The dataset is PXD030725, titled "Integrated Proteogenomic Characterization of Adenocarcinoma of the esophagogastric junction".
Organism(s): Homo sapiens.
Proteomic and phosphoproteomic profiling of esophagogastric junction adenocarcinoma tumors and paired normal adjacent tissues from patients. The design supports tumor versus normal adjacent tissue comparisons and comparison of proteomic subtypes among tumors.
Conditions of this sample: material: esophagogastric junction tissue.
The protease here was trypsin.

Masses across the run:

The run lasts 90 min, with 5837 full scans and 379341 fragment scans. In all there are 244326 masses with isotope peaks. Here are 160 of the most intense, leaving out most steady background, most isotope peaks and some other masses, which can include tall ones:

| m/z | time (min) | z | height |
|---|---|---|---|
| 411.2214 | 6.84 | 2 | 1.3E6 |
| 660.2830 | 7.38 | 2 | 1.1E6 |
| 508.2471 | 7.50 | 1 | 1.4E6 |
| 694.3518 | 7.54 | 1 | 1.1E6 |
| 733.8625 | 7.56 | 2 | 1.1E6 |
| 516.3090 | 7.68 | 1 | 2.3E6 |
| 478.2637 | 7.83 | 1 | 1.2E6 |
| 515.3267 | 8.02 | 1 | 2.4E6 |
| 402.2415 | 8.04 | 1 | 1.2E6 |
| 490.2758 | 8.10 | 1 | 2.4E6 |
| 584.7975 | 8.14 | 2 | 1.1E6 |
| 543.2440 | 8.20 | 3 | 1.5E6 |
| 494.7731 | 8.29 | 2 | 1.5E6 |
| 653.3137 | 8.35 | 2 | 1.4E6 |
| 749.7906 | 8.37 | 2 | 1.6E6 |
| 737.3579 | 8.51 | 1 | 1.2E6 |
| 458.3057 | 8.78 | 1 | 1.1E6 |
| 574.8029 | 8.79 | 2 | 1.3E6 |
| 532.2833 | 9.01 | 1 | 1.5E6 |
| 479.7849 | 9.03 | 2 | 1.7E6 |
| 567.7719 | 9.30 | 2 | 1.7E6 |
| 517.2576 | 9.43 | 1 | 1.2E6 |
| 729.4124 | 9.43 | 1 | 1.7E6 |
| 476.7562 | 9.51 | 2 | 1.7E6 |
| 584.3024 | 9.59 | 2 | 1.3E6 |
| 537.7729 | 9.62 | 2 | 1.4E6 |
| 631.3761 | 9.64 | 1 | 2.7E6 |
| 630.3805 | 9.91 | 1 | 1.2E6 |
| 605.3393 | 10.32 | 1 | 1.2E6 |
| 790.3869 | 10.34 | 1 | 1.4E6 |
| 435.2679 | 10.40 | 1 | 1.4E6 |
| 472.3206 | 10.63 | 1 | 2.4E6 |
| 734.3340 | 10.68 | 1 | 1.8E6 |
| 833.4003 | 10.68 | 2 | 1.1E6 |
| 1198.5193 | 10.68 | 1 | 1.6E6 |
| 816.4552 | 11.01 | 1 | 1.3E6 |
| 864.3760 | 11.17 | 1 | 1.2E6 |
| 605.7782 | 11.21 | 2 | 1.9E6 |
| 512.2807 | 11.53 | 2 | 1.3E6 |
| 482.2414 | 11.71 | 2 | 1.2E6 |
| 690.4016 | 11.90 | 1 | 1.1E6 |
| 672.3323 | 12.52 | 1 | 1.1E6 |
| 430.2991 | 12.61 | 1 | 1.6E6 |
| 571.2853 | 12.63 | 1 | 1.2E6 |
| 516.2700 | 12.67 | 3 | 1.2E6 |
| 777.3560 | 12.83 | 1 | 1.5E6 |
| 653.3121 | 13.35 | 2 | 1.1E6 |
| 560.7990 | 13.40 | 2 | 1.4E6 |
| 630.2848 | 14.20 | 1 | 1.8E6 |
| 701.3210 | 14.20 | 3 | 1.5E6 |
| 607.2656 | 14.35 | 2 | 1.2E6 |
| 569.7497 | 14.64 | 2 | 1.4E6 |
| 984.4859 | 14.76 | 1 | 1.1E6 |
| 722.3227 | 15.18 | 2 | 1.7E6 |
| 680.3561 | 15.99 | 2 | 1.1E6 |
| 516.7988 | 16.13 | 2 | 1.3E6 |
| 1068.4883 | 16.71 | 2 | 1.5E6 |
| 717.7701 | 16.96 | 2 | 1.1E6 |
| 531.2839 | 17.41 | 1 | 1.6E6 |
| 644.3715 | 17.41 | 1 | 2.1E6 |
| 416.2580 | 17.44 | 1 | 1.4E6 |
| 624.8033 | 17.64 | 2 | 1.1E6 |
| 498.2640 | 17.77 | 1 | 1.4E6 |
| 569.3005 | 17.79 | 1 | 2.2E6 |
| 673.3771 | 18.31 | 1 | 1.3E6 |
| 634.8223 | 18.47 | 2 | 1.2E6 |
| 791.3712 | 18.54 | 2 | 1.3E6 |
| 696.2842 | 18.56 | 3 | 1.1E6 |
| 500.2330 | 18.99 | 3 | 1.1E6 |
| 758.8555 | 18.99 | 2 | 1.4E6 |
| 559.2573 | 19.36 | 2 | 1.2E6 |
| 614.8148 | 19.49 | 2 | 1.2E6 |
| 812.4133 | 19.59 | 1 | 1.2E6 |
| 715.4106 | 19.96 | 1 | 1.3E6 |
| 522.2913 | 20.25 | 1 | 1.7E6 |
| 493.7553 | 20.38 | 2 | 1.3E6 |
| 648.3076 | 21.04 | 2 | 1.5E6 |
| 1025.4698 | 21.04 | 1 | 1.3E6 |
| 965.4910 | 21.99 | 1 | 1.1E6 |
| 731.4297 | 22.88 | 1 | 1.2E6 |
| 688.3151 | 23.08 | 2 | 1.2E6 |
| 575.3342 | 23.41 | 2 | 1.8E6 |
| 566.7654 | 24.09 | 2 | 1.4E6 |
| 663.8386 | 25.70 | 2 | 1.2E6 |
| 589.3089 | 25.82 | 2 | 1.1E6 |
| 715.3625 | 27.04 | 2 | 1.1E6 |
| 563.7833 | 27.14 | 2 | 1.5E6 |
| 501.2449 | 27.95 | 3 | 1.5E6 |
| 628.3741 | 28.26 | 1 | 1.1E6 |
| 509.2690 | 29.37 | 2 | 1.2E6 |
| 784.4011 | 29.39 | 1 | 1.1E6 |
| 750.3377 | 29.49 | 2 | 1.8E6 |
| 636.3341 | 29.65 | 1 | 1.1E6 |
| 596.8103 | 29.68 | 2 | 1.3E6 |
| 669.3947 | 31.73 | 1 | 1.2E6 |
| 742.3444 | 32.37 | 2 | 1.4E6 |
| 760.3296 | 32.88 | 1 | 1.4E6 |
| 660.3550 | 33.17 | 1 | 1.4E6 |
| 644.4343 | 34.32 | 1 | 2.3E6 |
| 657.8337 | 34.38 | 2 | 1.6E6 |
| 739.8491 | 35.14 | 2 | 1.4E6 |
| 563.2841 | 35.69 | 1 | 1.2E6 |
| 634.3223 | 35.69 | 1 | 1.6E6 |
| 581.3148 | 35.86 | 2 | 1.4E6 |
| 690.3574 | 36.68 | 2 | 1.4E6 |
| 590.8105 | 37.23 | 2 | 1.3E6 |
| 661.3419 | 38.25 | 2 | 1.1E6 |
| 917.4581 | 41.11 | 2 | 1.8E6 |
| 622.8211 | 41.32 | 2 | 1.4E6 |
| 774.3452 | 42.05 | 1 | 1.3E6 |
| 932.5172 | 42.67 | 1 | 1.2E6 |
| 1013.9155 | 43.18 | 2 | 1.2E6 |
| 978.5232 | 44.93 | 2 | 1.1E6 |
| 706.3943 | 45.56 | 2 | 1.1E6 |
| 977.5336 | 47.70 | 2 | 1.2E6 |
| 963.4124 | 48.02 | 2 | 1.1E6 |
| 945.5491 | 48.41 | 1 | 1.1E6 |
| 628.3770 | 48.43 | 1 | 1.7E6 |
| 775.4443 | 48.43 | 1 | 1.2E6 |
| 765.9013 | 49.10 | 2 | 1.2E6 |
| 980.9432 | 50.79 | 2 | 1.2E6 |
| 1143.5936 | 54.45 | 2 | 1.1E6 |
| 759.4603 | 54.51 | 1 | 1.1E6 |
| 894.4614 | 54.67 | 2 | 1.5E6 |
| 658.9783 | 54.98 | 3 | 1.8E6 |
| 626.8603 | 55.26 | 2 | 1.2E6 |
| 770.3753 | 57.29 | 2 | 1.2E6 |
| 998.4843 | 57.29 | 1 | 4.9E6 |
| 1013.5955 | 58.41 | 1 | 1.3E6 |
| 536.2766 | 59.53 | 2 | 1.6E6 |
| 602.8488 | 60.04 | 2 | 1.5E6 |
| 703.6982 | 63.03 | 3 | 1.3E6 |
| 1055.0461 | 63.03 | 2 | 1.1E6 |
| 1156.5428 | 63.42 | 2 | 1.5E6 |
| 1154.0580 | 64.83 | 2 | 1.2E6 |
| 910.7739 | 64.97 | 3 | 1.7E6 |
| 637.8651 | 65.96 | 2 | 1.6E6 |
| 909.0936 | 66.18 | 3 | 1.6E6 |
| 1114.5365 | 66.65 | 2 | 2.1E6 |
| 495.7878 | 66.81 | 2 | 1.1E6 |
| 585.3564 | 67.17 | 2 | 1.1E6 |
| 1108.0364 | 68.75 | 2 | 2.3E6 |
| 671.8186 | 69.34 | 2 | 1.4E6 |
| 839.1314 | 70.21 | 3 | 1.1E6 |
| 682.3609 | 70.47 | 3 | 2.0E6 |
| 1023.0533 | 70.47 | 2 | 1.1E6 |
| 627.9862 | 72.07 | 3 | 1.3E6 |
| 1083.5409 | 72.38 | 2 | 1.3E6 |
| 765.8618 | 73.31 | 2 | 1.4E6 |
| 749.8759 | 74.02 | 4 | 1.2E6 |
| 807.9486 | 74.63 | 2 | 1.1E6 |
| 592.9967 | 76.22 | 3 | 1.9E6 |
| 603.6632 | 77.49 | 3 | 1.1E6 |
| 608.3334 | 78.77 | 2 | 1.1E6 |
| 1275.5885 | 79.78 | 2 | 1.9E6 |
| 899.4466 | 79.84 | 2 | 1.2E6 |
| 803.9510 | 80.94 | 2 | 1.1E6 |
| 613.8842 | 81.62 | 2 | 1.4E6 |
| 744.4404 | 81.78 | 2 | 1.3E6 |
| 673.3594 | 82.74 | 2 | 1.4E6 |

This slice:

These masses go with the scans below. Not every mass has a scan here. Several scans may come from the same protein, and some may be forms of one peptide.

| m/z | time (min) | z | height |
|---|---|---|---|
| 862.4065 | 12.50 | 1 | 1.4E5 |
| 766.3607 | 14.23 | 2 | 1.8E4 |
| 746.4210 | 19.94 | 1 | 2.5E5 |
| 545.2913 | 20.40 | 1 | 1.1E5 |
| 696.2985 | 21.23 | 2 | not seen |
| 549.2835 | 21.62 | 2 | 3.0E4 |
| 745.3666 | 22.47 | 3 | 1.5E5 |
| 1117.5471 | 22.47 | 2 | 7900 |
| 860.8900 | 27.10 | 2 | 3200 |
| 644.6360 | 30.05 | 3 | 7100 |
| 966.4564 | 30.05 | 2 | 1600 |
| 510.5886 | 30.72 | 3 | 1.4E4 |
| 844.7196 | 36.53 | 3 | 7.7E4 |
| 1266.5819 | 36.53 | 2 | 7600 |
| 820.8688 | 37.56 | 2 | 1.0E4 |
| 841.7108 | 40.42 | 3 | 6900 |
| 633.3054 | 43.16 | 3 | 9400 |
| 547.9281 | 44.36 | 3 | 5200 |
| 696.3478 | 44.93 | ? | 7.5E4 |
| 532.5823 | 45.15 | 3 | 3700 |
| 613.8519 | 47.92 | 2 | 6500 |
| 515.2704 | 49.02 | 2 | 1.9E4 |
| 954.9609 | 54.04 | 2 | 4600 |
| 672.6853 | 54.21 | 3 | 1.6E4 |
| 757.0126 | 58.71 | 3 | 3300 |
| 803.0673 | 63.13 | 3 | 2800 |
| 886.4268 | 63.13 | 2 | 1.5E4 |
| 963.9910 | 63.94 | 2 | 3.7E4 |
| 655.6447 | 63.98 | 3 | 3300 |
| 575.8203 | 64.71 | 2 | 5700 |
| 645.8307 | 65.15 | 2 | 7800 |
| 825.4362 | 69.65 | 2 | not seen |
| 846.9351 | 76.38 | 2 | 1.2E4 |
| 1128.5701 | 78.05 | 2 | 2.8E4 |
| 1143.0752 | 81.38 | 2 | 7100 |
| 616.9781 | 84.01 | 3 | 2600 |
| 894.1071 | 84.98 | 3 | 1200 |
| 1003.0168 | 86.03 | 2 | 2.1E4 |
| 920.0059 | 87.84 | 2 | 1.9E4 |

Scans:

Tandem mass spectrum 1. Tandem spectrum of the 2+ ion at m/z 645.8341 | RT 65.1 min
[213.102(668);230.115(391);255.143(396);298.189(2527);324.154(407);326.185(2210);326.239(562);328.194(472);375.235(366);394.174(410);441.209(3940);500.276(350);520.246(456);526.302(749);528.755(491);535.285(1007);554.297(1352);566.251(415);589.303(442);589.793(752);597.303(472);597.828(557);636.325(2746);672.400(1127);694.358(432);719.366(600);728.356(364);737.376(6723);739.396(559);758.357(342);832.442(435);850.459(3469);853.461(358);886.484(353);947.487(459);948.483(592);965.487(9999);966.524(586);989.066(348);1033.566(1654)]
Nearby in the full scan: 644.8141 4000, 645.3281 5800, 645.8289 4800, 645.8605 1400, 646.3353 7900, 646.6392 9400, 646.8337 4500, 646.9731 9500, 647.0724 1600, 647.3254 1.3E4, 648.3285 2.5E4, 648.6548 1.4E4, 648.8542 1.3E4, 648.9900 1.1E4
Peak annotations: y3 at 441.21; b8 at 850.46; y5 at 597.30; y10^2 at 589.30; b8-H2O at 832.44; b6 at 694.36
Candidate: ILAVC(cam)HGVMYK, 0.75

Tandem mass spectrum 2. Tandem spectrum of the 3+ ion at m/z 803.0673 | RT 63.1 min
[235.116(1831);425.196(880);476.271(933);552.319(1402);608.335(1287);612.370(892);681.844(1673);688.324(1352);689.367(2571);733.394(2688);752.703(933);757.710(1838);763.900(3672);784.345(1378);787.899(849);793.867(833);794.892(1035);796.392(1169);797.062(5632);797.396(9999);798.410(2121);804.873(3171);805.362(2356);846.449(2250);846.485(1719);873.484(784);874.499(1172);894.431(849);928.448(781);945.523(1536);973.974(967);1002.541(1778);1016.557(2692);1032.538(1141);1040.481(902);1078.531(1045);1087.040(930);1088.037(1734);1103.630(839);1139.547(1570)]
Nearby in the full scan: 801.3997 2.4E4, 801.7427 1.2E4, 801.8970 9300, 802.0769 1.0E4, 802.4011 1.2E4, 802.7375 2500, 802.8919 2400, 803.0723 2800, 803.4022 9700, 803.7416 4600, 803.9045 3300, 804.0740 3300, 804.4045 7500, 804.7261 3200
Peak annotations: precursor-NH3^3 at 797.40; precursor-H2O^3 at 797.06; y8 at 1002.54; y7 at 873.48
Candidate: ATC(cam)AVEVFGLLEDEENSRIVR, 0.60

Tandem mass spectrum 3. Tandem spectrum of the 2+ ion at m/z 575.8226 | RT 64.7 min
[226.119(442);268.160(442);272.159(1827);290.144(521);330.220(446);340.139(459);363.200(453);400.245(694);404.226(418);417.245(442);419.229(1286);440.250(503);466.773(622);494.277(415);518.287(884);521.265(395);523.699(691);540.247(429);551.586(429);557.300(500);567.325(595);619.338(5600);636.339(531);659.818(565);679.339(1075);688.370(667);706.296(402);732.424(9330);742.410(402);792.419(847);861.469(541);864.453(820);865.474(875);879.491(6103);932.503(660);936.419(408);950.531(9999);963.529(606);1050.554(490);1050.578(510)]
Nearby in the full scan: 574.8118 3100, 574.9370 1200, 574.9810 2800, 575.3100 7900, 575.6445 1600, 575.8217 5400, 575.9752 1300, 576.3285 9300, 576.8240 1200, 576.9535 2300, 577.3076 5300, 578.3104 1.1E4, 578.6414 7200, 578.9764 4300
Peak annotations: y8 at 950.53; y6 at 732.42; y7 at 879.49; y5 at 619.34; b3 at 272.16; b4 at 419.23; y4 at 518.29; y7^2 at 440.25; y3 at 417.25
Candidate: SIAFLTTLER, 0.99

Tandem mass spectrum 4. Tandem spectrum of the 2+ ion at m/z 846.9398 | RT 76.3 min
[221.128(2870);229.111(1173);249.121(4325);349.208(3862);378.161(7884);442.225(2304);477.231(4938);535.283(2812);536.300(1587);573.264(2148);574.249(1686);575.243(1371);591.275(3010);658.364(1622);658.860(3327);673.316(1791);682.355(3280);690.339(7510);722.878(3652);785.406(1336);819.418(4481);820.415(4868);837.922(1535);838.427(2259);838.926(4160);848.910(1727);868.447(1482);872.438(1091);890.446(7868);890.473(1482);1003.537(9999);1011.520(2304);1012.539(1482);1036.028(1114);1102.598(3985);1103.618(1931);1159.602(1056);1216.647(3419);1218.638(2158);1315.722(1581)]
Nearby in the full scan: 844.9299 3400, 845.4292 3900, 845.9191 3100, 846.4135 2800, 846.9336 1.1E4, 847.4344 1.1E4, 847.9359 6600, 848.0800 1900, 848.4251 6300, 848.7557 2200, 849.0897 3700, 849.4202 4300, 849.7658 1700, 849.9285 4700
Peak annotations: y8 at 1003.54; b3 at 378.16; y7 at 890.45; b6 at 690.34; b4 at 477.23; y6 at 819.42; b2 at 249.12; precursor-NH3^2 13C at 838.93; y9 at 1102.60; y3 at 349.21; y12^2 at 722.88; y10 at 1216.65; y5 at 682.36; b5 at 591.28; a2 at 221.13; y4 at 535.28; int. EVNV at 442.23; b9 at 1011.52; precursor-NH3^2 at 838.43; b5-H2O at 573.26; b6-NH3 at 673.32; b5-NH3 at 574.25; y11^2 at 658.36; y11 at 1315.72; precursor-H2O^2 at 837.92; b7-H2O at 785.41; y7-H2O at 872.44
Candidate: TFEVNVLAHFWTTK, 0.99

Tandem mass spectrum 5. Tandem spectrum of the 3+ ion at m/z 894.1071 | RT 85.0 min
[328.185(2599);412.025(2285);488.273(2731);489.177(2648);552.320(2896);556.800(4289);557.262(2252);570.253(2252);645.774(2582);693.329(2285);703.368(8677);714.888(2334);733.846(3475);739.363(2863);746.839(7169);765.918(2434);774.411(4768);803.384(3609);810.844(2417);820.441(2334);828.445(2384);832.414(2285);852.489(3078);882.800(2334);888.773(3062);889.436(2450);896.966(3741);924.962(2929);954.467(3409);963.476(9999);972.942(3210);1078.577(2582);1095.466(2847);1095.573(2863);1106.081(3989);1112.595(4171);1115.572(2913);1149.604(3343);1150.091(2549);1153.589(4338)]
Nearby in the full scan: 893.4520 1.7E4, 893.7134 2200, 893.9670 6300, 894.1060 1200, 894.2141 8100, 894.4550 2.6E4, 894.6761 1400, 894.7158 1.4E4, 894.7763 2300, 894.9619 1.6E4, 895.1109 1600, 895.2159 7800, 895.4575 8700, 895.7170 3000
Peak annotations: y6 at 703.37; b14^2 at 746.84; y7 at 774.41; b22^2 at 1153.59; b15^2 at 803.38; y21^2 at 1115.57; y4 at 488.27; b12-H2O^2 at 645.77; y22-H2O^2 at 1150.09
Candidate: EHPSLQSAEDVDALLLGMASQIAER, 0.90

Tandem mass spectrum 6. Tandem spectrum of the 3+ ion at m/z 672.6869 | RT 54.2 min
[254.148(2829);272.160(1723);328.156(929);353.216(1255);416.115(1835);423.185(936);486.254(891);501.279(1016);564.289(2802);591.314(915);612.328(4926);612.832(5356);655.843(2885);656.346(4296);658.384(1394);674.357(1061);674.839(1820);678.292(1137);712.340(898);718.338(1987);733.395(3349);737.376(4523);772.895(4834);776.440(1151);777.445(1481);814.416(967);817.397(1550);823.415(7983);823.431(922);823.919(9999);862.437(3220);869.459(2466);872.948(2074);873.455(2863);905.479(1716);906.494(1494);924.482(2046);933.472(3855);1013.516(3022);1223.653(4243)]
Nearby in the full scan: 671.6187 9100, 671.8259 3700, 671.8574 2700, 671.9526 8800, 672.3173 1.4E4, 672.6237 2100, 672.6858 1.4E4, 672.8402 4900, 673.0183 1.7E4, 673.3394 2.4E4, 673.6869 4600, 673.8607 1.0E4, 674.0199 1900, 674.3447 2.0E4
Peak annotations: y15^2 13C at 823.92; y15^2 at 823.42; y11^2 13C at 612.83; y11^2 at 612.33; y14^2 at 772.90; y13^2 at 737.38; y12^2 13C at 656.35; y11 at 1223.65; y9 at 1013.52; y12^2 at 655.84; y16^2 13C at 873.46; b3-H2O at 254.15; y7 at 869.46; y16^2 at 872.95; b3 at 272.16; b4-H2O at 353.22; y4 at 501.28; y15-H2O^2 at 814.42; int. TAYS at 423.19
Candidate: GITVTAYSPLGSPDRPWAK, 0.99

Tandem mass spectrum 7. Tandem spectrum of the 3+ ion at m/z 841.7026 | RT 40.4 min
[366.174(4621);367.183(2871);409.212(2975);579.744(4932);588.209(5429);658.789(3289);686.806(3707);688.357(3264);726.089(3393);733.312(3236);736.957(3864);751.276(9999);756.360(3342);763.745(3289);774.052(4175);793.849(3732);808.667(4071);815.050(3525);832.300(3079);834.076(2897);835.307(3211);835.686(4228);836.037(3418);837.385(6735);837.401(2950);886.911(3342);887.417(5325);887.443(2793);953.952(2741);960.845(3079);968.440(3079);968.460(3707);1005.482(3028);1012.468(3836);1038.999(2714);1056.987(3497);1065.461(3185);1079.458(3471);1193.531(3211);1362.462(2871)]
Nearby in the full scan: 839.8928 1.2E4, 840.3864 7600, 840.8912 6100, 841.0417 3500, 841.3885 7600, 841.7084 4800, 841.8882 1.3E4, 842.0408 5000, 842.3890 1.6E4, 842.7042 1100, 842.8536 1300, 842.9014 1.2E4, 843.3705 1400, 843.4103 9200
Peak annotations: b6 at 751.28; y14^2 at 837.39; b5 at 588.21; y15^2 13C at 887.42; b3 at 366.17; y16^2 at 968.46; y18^2 at 1079.46; precursor-NH3^3 at 836.04; y15^2 at 886.91; y20^2 at 1193.53
Candidate: HIDC(triox)AYVYQNEHEVGEAIQEK, 0.40

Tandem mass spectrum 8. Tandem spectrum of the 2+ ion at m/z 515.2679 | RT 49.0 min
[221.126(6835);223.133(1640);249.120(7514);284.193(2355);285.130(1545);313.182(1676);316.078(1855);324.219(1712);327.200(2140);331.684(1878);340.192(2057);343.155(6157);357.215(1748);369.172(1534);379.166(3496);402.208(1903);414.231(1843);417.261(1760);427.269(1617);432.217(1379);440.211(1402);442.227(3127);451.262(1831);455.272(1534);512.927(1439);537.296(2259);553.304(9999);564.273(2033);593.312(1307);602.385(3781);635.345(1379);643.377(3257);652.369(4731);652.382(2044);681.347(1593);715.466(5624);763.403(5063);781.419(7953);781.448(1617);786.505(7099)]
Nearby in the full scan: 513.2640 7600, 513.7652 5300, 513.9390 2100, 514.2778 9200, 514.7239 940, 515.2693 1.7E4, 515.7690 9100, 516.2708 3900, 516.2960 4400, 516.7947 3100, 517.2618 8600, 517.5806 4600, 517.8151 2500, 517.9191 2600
Relative to scan 4, this peptide measures about 663.34 Da lighter. The peaks in common include scan 4's b2. Moved by the same mass: that scan's y8 to 340.19 (y3 here), y10 to 553.30 (y5 here), y11 to 652.38 (y6 here).
Peak annotations: y5 at 553.30; y7 at 781.42; b2 at 249.12; a2 at 221.13; int. EVN at 343.16; y7-H2O at 763.40; int. EVNV at 442.23; int. VLA at 284.19; int. NVL at 327.20; y3 at 340.19; y6 at 652.38; int. VNV at 313.18; y6-NH3 at 635.35
Candidate: TFEVNVLAH, 0.98

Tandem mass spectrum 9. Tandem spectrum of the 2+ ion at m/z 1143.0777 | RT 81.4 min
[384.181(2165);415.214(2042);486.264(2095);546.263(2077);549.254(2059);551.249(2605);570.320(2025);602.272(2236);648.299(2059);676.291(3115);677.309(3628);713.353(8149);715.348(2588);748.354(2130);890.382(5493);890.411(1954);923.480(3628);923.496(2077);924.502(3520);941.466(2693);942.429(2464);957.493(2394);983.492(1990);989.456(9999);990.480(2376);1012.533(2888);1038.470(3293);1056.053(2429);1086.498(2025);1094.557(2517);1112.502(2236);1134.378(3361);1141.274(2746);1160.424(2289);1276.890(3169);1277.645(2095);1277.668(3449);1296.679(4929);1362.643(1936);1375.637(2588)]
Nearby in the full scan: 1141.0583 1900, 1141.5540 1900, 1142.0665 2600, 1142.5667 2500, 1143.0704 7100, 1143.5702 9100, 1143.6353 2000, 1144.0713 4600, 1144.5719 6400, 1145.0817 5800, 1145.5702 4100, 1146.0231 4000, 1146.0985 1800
Peak annotations: b9 at 989.46; y6 at 713.35; b8 at 890.38; y11 at 1296.68; b6 at 676.29; y8 at 923.50; a6 at 648.30; b10 at 1086.50; b12 at 1362.64
Candidate: DDFLGQVDVPLYPLPTENPR, 0.90

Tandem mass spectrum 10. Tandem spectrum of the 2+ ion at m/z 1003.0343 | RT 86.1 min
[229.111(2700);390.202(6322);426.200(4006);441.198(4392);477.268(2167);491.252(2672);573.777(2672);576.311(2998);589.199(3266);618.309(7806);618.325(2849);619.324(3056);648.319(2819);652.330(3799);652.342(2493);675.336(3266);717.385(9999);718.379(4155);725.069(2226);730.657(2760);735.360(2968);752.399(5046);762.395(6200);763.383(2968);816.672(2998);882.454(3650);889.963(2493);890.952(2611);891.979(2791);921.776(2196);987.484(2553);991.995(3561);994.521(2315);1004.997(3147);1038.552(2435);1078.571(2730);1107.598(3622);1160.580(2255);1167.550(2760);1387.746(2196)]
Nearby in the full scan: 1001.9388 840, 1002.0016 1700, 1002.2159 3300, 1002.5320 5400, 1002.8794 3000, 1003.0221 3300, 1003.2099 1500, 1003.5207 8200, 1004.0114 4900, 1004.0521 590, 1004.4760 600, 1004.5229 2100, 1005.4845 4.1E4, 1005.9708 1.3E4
Peak annotations: b6 at 717.39; b5 at 618.31; b3 at 390.20; y6 at 762.40; y5 at 576.31; int. YLDV at 491.25; y14^2 at 889.96; precursor-NH3^2 at 994.52; y11 at 1387.75
Candidate: (+26)-LSYLDVYLIHWPQGFK, 0.40

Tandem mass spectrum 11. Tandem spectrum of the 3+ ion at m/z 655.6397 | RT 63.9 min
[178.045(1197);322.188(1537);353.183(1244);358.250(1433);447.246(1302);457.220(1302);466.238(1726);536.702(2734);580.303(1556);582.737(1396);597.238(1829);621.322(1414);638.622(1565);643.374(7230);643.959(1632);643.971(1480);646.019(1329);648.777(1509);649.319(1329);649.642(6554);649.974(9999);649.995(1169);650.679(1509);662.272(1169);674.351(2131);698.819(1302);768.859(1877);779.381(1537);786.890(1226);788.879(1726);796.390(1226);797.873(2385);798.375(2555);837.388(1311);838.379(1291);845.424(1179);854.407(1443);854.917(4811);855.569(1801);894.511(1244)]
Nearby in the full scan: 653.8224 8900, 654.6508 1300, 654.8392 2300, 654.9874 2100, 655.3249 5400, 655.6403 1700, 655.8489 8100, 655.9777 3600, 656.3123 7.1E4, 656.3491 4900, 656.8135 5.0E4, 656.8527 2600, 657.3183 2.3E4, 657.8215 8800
Peak annotations: precursor-NH3^3 at 649.97; y7 at 643.37; precursor-H2O^3 at 649.64; y15^2 13C at 798.38; y15^2 at 797.87; y15-H2O^2 at 788.88; y7^2 at 322.19; y16^2 at 854.41; b3-H2O at 353.18; y16-H2O^2 at 845.42
Candidate: EQLAQAMFDHIPVGVGSK + a calcium ion in place of two protons (+37.947 Da) (site open), 0.35

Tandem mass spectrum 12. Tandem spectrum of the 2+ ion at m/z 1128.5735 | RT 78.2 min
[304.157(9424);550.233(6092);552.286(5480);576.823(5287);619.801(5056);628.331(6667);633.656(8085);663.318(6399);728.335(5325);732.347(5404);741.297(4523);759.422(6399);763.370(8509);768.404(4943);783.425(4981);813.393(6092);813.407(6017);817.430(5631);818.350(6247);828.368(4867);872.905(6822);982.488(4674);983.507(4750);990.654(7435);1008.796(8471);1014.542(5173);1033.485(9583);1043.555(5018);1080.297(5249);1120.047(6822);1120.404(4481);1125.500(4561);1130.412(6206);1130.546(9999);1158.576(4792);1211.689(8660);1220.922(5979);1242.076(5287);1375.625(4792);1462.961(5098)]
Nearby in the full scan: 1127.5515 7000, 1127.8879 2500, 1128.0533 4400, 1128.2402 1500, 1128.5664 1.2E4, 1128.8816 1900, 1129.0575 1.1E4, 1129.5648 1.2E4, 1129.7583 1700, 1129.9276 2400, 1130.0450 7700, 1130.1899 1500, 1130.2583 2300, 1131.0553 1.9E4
Peak annotations: y8 at 1033.49; y2 at 304.16; y12^2 at 763.37; precursor-NH3^2 at 1120.05; y5 at 663.32; y4 at 550.23; b8 at 982.49
Candidate: LLEEFVNHIQELQIMDER, 0.90

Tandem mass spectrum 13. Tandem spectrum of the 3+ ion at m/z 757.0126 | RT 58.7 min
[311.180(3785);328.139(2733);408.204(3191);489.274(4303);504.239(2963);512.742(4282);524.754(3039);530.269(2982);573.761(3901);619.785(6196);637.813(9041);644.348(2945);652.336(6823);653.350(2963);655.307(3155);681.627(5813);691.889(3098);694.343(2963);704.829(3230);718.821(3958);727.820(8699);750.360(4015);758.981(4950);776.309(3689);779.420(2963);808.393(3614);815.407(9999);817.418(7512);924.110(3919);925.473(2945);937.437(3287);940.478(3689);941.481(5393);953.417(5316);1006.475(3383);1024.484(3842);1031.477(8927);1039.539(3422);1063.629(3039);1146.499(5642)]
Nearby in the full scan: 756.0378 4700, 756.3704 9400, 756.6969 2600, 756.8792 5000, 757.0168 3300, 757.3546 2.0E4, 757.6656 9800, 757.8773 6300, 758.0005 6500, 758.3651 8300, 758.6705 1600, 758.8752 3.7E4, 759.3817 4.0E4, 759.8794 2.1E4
Peak annotations: y6 at 815.41; y8 at 1031.48; b13^2 at 727.82; y5 at 652.34; b11^2 at 619.79; y9 at 1146.50; y4 at 489.27; b9^2 at 512.74; b13-H2O^2 at 718.82; y9^2 at 573.76; b9 at 1024.48; b7 at 808.39; b9-H2O at 1006.48; b8 at 937.44; y6^2 at 408.20
Candidate: PITLHDMESVDSEYYNSLR, 0.90

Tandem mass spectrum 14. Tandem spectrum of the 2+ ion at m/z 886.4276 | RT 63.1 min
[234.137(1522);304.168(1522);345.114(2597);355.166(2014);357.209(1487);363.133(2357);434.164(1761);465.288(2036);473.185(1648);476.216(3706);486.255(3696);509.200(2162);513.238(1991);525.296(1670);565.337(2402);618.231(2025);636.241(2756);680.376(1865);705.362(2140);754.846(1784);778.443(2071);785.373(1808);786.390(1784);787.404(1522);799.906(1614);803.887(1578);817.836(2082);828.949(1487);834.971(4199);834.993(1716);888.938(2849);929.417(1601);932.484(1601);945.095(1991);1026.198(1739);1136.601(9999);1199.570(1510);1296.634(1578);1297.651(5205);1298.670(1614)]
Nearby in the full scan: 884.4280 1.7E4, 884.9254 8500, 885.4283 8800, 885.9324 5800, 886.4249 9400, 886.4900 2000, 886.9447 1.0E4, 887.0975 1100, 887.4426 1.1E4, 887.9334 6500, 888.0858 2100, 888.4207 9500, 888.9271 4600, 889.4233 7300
Peak annotations: y10 at 1136.60; b4 at 476.22; b5 at 636.24; y5 at 565.34; b3 at 363.13; y12^2 at 705.36; y7 at 778.44; b5-H2O at 618.23; y13^2 at 785.37; y11 at 1296.63
Candidate: TTC(cam)LC(cam)PNFVNTGFIK, 0.90

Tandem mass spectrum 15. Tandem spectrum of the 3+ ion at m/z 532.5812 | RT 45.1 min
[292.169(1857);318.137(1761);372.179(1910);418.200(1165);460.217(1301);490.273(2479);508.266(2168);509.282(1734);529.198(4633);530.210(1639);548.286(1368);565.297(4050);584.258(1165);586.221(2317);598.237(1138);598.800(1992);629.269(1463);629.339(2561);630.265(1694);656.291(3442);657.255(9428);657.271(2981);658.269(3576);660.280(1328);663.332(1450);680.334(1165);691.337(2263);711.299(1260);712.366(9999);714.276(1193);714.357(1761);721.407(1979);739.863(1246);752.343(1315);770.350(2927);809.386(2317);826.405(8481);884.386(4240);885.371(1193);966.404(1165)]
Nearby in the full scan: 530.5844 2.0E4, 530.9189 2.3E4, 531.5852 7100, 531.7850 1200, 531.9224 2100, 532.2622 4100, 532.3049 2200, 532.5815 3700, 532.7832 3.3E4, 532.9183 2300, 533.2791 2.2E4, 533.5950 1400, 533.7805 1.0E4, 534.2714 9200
Peak annotations: y6 at 712.37; b6 at 657.26; y7 at 826.41; b4 at 529.20; b8 at 884.39; y5 at 565.30; b7 at 770.35; y4-H2O at 490.27; b5 at 586.22; y7-NH3 at 809.39; y11^2 at 598.80; a6 at 629.27; b7-H2O at 752.34; b11-H2O^2 at 584.26
Candidate: DFHEGAINFGPTYK, 0.99

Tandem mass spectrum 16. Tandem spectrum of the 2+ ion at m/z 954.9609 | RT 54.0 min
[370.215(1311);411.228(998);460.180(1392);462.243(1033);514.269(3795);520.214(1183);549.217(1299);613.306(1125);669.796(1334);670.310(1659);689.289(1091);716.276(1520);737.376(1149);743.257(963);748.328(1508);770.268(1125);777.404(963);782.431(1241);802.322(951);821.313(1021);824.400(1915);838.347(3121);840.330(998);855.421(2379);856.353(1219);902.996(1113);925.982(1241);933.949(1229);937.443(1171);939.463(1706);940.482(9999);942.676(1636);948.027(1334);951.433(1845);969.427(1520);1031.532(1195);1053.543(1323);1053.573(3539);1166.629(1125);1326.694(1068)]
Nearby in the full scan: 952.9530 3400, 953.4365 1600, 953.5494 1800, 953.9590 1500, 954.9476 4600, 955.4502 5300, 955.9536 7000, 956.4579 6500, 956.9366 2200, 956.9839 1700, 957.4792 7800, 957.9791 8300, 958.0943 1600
Peak annotations: y8 at 940.48; y4 at 514.27; y9 at 1053.57; b8-H2O at 838.35; y14^2 at 824.40; b9-H2O at 951.43; b9 at 969.43; b8 at 856.35; y12^2 at 737.38; y11 at 1326.69; b7 at 743.26
Candidate: SSSSSFC(cam)IIPSLETHTR, 0.90

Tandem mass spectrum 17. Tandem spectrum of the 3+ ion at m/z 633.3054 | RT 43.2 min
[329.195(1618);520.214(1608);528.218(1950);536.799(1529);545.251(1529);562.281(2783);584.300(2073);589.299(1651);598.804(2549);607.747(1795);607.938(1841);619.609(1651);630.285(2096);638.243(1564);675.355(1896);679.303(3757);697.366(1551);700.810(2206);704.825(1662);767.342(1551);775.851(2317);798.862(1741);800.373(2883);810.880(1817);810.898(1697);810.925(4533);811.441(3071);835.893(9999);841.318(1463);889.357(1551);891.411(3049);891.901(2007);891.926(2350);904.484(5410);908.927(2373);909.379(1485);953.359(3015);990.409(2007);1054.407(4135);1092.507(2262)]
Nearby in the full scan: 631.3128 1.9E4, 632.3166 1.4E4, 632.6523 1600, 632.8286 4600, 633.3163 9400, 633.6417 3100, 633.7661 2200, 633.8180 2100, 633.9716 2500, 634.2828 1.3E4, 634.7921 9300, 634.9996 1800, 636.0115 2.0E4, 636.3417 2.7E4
Peak annotations: y13^2 at 835.89; y10^2 at 679.30; y14-NH3^2 at 891.41; y12^2 at 800.37; y4 at 562.28; y8 at 1092.51; y5 at 675.36; y4-NH3 at 545.25
Candidate: VQAELQHC(cam)WALQMQR, 0.90

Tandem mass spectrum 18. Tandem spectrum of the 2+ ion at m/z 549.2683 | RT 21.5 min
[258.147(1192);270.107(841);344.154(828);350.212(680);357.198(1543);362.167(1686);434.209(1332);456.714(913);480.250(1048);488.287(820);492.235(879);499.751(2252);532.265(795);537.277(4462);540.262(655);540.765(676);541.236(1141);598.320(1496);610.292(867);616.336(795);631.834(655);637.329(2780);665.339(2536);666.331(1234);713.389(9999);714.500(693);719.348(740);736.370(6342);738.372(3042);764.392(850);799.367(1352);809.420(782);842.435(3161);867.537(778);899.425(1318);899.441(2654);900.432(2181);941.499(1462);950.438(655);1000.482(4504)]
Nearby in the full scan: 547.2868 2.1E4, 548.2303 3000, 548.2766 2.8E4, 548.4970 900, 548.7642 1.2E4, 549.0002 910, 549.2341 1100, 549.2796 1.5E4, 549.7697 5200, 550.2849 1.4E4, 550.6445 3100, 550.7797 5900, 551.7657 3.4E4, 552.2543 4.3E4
Peak annotations: y7 at 736.37; y9 at 1000.48; y5 at 537.28; y8 at 899.44; y6 at 665.34; b3 at 362.17; y4 at 480.25; y9-NH3^2 at 492.24; b3-H2O at 344.15; y7-NH3 at 719.35; precursor-NH3^2 at 540.77; precursor-H2O^2 at 540.26
Candidate: PTYAQGFTGR, 0.99

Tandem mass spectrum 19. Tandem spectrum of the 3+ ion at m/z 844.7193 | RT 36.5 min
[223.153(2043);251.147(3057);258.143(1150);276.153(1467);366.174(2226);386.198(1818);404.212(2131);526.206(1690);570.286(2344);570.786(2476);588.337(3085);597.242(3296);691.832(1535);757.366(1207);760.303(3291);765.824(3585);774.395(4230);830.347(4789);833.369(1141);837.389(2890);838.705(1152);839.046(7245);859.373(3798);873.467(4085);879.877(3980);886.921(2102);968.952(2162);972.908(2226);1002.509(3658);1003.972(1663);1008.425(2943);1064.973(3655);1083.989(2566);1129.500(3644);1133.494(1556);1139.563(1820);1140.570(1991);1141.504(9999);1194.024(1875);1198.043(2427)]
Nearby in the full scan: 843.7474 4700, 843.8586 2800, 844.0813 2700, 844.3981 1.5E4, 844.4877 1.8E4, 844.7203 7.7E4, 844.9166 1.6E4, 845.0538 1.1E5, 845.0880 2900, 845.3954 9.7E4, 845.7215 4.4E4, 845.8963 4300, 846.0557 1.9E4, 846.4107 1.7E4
Peak annotations: y19^2 at 1141.50; precursor-NH3^3 at 839.05; b13^2 at 830.35; y7 at 774.40; y8 at 873.47; b14^2 at 879.88; b7 at 859.37; y9 at 1002.51; b18^2 at 1064.97; b12^2 at 765.82; b5 at 597.24; b6 at 760.30; y5 at 588.34; b2 at 251.15; b17^2 at 1008.43; y14^2 at 837.39; y18^2 at 1083.99; y10^2 13C at 570.79; y20^2 at 1198.04; y10^2 at 570.29; b3 at 366.17; b16^2 at 972.91; y3 at 404.21; y15^2 at 886.92; a2 at 223.15; y10 13C at 1140.57; y10 at 1139.56; y3-H2O at 386.20; b4 at 526.21; y17^2 at 1003.97; y12^2 at 691.83; y2 at 276.15; y7-NH3 at 757.37; precursor-H2O^3 at 838.71; y2-H2O at 258.14
Candidate: HIDC(cam)AYVYQNEHEVGEAIQEK, 0.99

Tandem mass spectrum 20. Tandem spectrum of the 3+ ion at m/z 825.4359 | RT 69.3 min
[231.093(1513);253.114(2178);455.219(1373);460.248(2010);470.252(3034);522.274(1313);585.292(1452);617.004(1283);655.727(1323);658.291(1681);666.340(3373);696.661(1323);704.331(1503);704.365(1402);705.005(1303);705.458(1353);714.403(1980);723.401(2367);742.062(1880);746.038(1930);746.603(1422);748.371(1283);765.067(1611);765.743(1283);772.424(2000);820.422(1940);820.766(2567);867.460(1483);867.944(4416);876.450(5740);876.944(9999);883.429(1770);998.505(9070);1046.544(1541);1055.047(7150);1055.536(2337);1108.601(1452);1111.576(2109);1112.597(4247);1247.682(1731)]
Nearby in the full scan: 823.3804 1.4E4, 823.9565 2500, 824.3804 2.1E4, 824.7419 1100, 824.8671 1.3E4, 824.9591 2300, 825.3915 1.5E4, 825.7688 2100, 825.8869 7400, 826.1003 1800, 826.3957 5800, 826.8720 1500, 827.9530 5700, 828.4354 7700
Peak annotations: b18^2 13C at 876.94; b20^2 at 998.51; b21^2 at 1055.05; b18^2 at 876.45; b18-NH3^2 at 867.94; y6 at 723.40; y2 at 253.11; b22^2 at 1111.58; b21-NH3^2 at 1046.54; b18-H2O^2 at 867.46; b10^2 at 522.27
Candidate: NNHGHIVTVASAAGHVSVPFLLAY, 0.60

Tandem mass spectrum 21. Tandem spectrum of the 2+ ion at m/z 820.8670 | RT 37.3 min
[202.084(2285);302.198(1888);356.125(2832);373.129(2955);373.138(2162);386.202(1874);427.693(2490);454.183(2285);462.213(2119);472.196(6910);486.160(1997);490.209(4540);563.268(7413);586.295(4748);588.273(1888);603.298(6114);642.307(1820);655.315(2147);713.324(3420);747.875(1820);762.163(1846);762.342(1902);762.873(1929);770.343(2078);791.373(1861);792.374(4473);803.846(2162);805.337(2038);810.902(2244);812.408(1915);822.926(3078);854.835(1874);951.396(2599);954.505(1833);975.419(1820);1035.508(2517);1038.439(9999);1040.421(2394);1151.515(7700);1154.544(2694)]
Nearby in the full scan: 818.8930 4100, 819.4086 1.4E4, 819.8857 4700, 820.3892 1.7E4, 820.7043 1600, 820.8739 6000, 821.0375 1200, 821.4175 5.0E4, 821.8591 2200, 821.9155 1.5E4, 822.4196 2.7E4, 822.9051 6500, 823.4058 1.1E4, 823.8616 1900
Peak annotations: y9 at 1038.44; y10 at 1151.52; y5 at 563.27; b5-H2O at 472.20; b6 at 603.30; b5 at 490.21; y8 at 951.40; b4-H2O at 373.14; a5 at 462.21; y7 at 791.37
Candidate: ESSSVLSC(cam)DISVDDK, 0.90

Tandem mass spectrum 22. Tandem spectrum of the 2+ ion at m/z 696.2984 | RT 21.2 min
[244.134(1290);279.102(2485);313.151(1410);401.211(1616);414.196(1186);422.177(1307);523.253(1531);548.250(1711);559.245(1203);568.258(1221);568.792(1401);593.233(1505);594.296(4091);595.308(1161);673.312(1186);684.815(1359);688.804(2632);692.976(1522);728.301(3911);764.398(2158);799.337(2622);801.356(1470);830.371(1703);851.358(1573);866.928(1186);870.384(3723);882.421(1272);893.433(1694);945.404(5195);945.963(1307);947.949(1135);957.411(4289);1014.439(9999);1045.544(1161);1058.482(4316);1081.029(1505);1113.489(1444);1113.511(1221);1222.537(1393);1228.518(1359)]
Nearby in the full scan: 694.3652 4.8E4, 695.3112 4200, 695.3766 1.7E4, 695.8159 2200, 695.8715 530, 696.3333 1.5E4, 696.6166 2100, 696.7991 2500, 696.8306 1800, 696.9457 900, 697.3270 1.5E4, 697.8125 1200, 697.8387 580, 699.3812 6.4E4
Peak annotations: y10 at 1014.44; y9 at 957.41; y6 at 728.30; y8 at 870.38; y7 at 799.34; b2 at 279.10; y11-H2O^2 at 548.25; y12 at 1228.52; y2-H2O at 244.13; y11 at 1113.51
Candidate: YDVGSAAYDTSDK, 0.99

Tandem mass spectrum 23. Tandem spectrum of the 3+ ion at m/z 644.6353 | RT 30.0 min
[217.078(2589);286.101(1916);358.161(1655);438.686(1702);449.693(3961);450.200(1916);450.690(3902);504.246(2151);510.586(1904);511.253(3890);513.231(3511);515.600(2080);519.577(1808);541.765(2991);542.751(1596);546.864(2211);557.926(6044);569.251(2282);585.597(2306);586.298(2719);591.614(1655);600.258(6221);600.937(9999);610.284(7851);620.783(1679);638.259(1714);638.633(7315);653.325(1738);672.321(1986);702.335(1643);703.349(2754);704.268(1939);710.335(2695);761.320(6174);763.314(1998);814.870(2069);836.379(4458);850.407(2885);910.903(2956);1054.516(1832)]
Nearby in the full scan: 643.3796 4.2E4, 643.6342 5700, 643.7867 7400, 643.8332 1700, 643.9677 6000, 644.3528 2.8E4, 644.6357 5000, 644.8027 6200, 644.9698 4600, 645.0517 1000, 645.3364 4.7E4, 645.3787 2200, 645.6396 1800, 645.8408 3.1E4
Peak annotations: b10^2 at 610.28; precursor-H2O^3 at 638.63; y5 at 600.26; b6 at 761.32; b14^2 at 836.38; b7^2 at 449.69; y4 at 513.23; b9^2 at 541.77; y7 at 850.41; y10^2 at 586.30; b12^2 at 710.34; y3-H2O at 358.16
Candidate: RTDLC(cam)DHALHISHDEL, 0.90

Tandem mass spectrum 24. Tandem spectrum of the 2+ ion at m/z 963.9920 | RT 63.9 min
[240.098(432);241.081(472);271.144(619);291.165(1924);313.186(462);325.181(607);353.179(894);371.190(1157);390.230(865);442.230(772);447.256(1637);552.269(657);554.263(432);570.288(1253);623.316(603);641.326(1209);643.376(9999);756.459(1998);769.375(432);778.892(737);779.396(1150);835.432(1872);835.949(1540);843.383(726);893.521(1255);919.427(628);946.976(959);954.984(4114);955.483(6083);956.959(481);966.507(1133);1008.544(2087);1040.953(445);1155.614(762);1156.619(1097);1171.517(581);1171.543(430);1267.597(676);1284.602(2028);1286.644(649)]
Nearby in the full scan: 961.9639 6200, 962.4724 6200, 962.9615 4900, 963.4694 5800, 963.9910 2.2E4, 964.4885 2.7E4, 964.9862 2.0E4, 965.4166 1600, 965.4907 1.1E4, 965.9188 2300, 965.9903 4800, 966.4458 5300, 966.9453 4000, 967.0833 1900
Peak annotations: y7 at 643.38; precursor-NH3^2 at 955.48; precursor-H2O^2 at 954.98; y10 at 1008.54; b11 at 1284.60; y8 at 756.46; y3 at 291.17; y16^2 at 835.43; y5 at 447.26; y9 at 893.52; b5 at 570.29; b6 at 641.33; b3 at 371.19; y15^2 13C at 779.40; b3-H2O at 353.18; y4 at 390.23; b4 at 442.23; y11 at 1155.61; y15^2 at 778.89; b5-H2O at 552.27; y12 at 1286.64; b8 at 919.43; b6-H2O at 623.32; b10 at 1171.52; b2-NH3 at 241.08; int. QLA at 313.19; b2-H2O at 240.10; b14^2 at 769.38
Candidate: EQLAQAMFDHIPVGVGSK, 0.99

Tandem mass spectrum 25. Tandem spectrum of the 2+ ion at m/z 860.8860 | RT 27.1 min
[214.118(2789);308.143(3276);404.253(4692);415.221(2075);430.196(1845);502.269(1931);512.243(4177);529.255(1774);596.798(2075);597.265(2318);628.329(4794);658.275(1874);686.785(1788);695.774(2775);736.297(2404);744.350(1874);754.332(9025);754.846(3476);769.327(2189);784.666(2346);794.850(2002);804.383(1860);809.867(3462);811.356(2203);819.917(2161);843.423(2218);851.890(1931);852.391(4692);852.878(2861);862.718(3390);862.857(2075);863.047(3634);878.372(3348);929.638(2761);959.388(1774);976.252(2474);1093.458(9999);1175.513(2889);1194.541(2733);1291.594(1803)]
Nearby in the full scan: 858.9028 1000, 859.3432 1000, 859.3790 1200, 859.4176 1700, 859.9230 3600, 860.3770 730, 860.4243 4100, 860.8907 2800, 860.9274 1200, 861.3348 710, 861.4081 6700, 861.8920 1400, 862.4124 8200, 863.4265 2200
Peak annotations: y10 at 1093.46; y14^2 at 754.33; b6 at 628.33; y4 at 404.25; precursor-NH3^2 at 852.39; b5-NH3 at 512.24; y8 at 878.37; y11-NH3 at 1175.51; b2 at 214.12; b8 at 843.42; int. VTDV at 415.22; precursor-H2O^2 at 851.89; b4 at 430.20; y12 at 1291.59; b5 at 529.26
Candidate: NVTDVVNTC(triox)HDAGISK, 0.35

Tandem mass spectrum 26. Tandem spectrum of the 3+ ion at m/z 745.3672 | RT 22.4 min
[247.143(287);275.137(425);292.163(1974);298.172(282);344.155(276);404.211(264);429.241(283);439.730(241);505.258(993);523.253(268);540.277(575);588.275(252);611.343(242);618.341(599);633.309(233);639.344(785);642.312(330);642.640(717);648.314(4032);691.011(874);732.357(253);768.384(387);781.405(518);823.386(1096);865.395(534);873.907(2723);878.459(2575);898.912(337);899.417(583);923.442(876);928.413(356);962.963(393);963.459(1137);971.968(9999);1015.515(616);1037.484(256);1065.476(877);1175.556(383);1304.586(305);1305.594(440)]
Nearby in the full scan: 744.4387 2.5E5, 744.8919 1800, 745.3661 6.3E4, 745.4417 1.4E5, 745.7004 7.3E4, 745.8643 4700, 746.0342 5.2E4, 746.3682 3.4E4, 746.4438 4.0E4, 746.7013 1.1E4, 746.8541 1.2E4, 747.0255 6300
Peak annotations: y16^2 at 971.97; y16^3 at 648.31; y14^2 at 873.91; y7 at 878.46; b2 at 292.16; y16-NH3^2 at 963.46; y13^2 at 823.39; y4 at 505.26; y15^2 at 923.44; y17^3 at 691.01; int. PVTNQV at 639.34; y8 at 1015.52; y5 at 618.34; int. PVTNQ at 540.28; y14-NH3^2 at 865.40; y6 at 781.41; y10 13C at 1305.59; b2-NH3 at 275.14; y16-H2O^2 at 962.96; y9 at 1175.56; y10 at 1304.59; int. PVT at 298.17; int. TNQ at 344.16; y3 at 404.21; int. PYLTQE at 732.36; y9^2 at 588.28; y7^2 at 439.73
Candidate: YKPVTNQVEC(cam)HPYLTQEK, 0.99

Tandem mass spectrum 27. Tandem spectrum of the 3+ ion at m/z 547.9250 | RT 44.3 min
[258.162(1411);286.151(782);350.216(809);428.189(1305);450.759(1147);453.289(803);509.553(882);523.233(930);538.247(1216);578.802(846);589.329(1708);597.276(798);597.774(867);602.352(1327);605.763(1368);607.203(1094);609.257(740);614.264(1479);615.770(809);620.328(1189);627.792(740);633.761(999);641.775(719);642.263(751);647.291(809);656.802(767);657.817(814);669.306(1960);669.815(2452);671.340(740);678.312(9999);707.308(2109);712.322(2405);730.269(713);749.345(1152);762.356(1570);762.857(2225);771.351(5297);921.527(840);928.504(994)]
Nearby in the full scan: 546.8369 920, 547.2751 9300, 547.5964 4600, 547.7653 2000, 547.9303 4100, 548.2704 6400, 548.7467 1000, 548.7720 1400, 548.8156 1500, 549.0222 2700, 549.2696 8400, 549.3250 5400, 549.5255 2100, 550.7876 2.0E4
Peak annotations: nothing assigned
Candidate: unassigned

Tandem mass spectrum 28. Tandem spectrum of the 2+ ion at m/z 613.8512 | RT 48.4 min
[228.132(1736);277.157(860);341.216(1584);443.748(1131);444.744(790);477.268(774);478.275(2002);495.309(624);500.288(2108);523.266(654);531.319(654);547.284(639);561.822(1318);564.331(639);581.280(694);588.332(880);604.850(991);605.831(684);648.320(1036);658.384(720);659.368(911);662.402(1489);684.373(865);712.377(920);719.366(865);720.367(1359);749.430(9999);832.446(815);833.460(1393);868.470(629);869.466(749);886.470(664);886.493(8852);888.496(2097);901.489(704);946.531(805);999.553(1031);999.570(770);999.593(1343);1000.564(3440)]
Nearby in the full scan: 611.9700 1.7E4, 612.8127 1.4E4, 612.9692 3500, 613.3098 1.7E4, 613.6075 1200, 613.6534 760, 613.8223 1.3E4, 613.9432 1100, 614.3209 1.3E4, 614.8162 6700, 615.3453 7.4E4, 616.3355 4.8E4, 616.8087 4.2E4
Peak annotations: y6 at 749.43; y7 at 886.49; y8^2 at 500.29; b4 at 478.28; b2 at 228.13; b3 at 341.22; y5 at 662.40; y7^2 at 443.75; precursor-H2O^2 at 604.85; b6 at 712.38; y8 at 999.57; y7-NH3 at 869.47; y7-H2O at 868.47
Candidate: NILHSFVQLR, 0.99

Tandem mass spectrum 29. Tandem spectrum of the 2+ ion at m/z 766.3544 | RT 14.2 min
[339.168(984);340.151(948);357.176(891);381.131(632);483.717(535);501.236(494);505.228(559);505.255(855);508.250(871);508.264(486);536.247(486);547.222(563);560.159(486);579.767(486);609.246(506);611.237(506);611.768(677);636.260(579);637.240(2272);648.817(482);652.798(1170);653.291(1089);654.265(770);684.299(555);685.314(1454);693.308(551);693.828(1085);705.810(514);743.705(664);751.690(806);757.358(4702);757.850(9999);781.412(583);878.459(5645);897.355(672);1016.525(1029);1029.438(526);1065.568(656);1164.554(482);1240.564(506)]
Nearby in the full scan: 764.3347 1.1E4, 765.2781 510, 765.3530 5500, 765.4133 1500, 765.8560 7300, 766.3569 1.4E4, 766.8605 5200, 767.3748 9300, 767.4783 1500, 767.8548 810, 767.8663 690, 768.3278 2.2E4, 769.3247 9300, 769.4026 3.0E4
Compared with scan 26, this peptide measures about 702.39 Da lighter. Shared peaks include that scan's y4, y6 and y7.
Peak annotations: precursor-NH3^2 at 757.85; y7 at 878.46; precursor-H2O^2 at 757.36; b5-NH3 at 637.24; y10^2 at 652.80; b3-H2O at 339.17; b3-NH3 at 340.15; b3 at 357.18; y4 at 505.26; b5 at 654.27; b7-NH3 at 897.36; y6 at 781.41; b5-H2O at 636.26; b8-H2O^2 at 505.23; b11-H2O^2 at 684.30; b11^2 at 693.31; y8^2 at 508.26; y9-NH3^2 at 579.77
Candidate: QVEC(cam)HPYLTQEK, 0.99

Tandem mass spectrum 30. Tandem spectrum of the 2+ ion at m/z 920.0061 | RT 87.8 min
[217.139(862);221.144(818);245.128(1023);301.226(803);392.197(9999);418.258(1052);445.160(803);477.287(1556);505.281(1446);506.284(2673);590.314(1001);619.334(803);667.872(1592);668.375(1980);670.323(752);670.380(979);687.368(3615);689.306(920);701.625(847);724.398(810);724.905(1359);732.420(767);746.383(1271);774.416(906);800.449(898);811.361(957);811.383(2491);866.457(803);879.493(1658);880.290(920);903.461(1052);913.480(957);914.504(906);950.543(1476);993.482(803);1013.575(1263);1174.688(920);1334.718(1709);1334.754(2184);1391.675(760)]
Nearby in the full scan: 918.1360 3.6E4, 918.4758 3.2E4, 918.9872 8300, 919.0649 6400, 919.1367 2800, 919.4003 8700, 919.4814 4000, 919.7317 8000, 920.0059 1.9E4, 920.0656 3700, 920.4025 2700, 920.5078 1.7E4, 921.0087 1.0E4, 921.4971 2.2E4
Compared with scan 3, the neutral mass is about 688.37 Da heavier. Shared peaks include that scan's y5, y6, y7 and y8.
Peak annotations: b3 at 392.20; y12^2 13C at 668.38; y12 at 1334.72; y7 at 879.49; y12^2 at 667.87; a4 at 477.29; y8 at 950.54; b4 at 505.28; y13^2 13C at 724.91; b2 at 245.13; a2 at 217.14; y13^2 at 724.40; y5 at 619.33; y6 at 732.42
Candidate: MIFIPSSIAFLTTLER, 0.90

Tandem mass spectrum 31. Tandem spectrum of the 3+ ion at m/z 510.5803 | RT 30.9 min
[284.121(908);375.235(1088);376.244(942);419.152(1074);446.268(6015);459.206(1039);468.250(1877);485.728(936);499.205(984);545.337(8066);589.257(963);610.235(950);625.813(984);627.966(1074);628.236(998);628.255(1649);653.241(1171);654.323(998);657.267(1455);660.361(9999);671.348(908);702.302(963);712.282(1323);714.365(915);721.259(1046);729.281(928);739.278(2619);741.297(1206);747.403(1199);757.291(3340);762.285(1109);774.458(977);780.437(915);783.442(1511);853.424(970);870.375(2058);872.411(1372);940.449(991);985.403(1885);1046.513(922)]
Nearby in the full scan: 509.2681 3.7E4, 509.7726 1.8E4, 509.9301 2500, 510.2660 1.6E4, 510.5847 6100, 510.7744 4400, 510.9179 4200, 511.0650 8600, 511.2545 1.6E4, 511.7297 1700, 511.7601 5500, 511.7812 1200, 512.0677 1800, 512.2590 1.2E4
Peak annotations: y6 at 660.36; y5 at 545.34; y4 at 446.27; b7 at 757.29; b7-H2O at 739.28; b8 at 870.38; b9 at 985.40; b6 at 628.26; y3 at 375.24; int. TEID at 459.21; b6-H2O at 610.24; y12^2 at 671.35
Candidate: MGHSNTEIDVASLR, 0.99

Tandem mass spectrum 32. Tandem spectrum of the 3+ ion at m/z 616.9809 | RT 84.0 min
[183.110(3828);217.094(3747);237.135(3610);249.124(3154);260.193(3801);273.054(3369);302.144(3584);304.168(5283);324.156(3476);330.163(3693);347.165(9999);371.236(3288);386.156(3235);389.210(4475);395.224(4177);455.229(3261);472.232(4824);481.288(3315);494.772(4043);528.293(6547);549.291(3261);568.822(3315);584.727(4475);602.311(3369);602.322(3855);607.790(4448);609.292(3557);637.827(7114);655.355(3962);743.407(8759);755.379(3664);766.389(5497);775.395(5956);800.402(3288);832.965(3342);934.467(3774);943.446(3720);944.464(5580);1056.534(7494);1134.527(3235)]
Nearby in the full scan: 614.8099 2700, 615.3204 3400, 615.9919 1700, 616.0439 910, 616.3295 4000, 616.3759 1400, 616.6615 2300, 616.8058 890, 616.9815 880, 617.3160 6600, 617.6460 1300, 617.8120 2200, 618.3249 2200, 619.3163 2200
Peak annotations: y9 at 1056.53; y11^2 at 637.83; y4 at 528.29; y13^2 at 775.40; y13-H2O^2 at 766.39; y8^2 at 472.23; y2 at 260.19; y8 at 943.45; int. IDT at 330.16; y10^2 at 602.31
Candidate: GELFQAFIDTAQHMLK, 0.90

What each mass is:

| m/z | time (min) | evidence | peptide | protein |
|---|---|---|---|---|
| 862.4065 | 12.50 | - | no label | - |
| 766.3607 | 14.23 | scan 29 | QVEC(cam)HPYLTQEK | AKR1B10 (or a close relative) |
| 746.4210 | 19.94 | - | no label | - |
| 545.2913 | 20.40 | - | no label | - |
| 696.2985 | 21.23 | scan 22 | YDVGSAAYDTSDK | SYNJ2 |
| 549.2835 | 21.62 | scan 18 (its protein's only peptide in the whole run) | PTYAQGFTGR | IGHV7-4-1 (or a close relative) (rests on one peptide) |
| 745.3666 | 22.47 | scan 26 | YKPVTNQVEC(cam)HPYLTQEK | AKR1B10 (or a close relative) |
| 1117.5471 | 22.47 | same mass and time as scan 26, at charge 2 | YKPVTNQVEC(cam)HPYLTQEK | AKR1B10 (or a close relative) |
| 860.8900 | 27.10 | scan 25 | NVTDVVNTC(triox)HDAGISK (only a guess) | RTCB, if the peptide is right |
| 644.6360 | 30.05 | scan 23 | RTDLC(cam)DHALHISHDEL | CNPY2 |
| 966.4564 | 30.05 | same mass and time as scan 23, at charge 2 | RTDLC(cam)DHALHISHDEL | CNPY2 |
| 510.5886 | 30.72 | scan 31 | MGHSNTEIDVASLR | AHCYL2 |
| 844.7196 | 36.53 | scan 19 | HIDC(cam)AYVYQNEHEVGEAIQEK | AKR1B10 |
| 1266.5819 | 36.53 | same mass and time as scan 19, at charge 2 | HIDC(cam)AYVYQNEHEVGEAIQEK | AKR1B10 |
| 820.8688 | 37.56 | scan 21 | ESSSVLSC(cam)DISVDDK | TLE1 (or a close relative) |
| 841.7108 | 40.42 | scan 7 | HIDC(triox)AYVYQNEHEVGEAIQEK (only a guess) | AKR1B10, if the peptide is right |
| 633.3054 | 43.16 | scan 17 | VQAELQHC(cam)WALQMQR | TUBGCP4 |
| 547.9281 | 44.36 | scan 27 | no label | - |
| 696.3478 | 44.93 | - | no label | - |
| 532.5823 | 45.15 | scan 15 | DFHEGAINFGPTYK | SYNJ2 |
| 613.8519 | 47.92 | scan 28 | NILHSFVQLR | EXOC5 |
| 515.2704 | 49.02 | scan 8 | TFEVNVLAH | HSD17B11 |
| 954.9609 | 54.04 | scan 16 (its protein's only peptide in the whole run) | SSSSSFC(cam)IIPSLETHTR | MBTPS2 (rests on one peptide) |
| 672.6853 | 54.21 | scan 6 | GITVTAYSPLGSPDRPWAK | AKR1B10 (or a close relative) |
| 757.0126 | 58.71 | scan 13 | PITLHDMESVDSEYYNSLR | NEDD4 (or a close relative) |
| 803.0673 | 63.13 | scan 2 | ATC(cam)AVEVFGLLEDEENSRIVR (uncertain) | NEDD4, if the peptide is right |
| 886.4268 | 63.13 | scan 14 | TTC(cam)LC(cam)PNFVNTGFIK | HSD17B11 |
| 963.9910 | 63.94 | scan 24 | EQLAQAMFDHIPVGVGSK | RTCB |
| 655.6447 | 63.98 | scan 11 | EQLAQAMFDHIPVGVGSK with a calcium ion in place of two protons (+37.947 Da) (unlocalised) (only a guess) | RTCB, if the peptide is right |
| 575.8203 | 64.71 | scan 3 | SIAFLTTLER | HSD17B11 |
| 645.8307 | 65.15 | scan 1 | ILAVC(cam)HGVMYK (uncertain) | TUBGCP4, if the peptide is right |
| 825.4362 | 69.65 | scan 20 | NNHGHIVTVASAAGHVSVPFLLAY (uncertain) | HSD17B11, if the peptide is right |
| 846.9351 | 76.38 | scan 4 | TFEVNVLAHFWTTK | HSD17B11 |
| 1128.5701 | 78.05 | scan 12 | LLEEFVNHIQELQIMDER | EXOC5 |
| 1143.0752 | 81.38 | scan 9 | DDFLGQVDVPLYPLPTENPR | NEDD4 (or a close relative) |
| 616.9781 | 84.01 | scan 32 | GELFQAFIDTAQHMLK | TUBGCP4 |
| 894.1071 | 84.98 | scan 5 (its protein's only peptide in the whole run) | EHPSLQSAEDVDALLLGMASQIAER | DUOX1 (rests on one peptide) |
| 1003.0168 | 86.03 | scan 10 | (+26)-LSYLDVYLIHWPQGFK (only a guess) | AKR1B10 (or a close relative), if the peptide is right |
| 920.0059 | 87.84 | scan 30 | MIFIPSSIAFLTTLER | HSD17B11 |

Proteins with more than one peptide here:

- Scans 3, 4, 8, 14 and 30: 5 peptides of Estradiol 17-beta-dehydrogenase 11 (HSD17B11, Q8NBQ5). These scans cover residues 140-153, 213-227 and 256-271 of its 300 residues. Scan 20 may belong here too.
- Scans 6, 19, 26 and 29: 4 peptides of Aldo-keto reductase family 1 member B10 (AKR1B10, O60218). These scans cover residues 42-62, 178-195 and 204-222 of its 316 residues. 3 of the peptides could also come from a close relative. Scans 7 and 10 may belong here too.
- Scans 9 and 13: 2 peptides of Isoform 4 of E3 ubiquitin-protein ligase NEDD4 (NEDD4, P46934-4). These scans cover residues 100-119 and 668-686 of its 900 residues. Each could also come from a close relative. Scan 2 may belong here too.
- Scans 12 and 28: 2 peptides of Exocyst complex component 5 (EXOC5, O00471). These scans cover residues 42-59 and 686-695 of its 708 residues.
- Scans 15 and 22: 2 peptides of Synaptojanin-2 (SYNJ2, O15056). These scans cover residues 768-794 of its 1496 residues.
- Scans 17 and 32: 2 peptides of Gamma-tubulin complex component 4 (TUBGCP4, Q9UGJ1). These scans cover residues 366-381 and 488-502 of its 667 residues. Scan 1 may belong here too.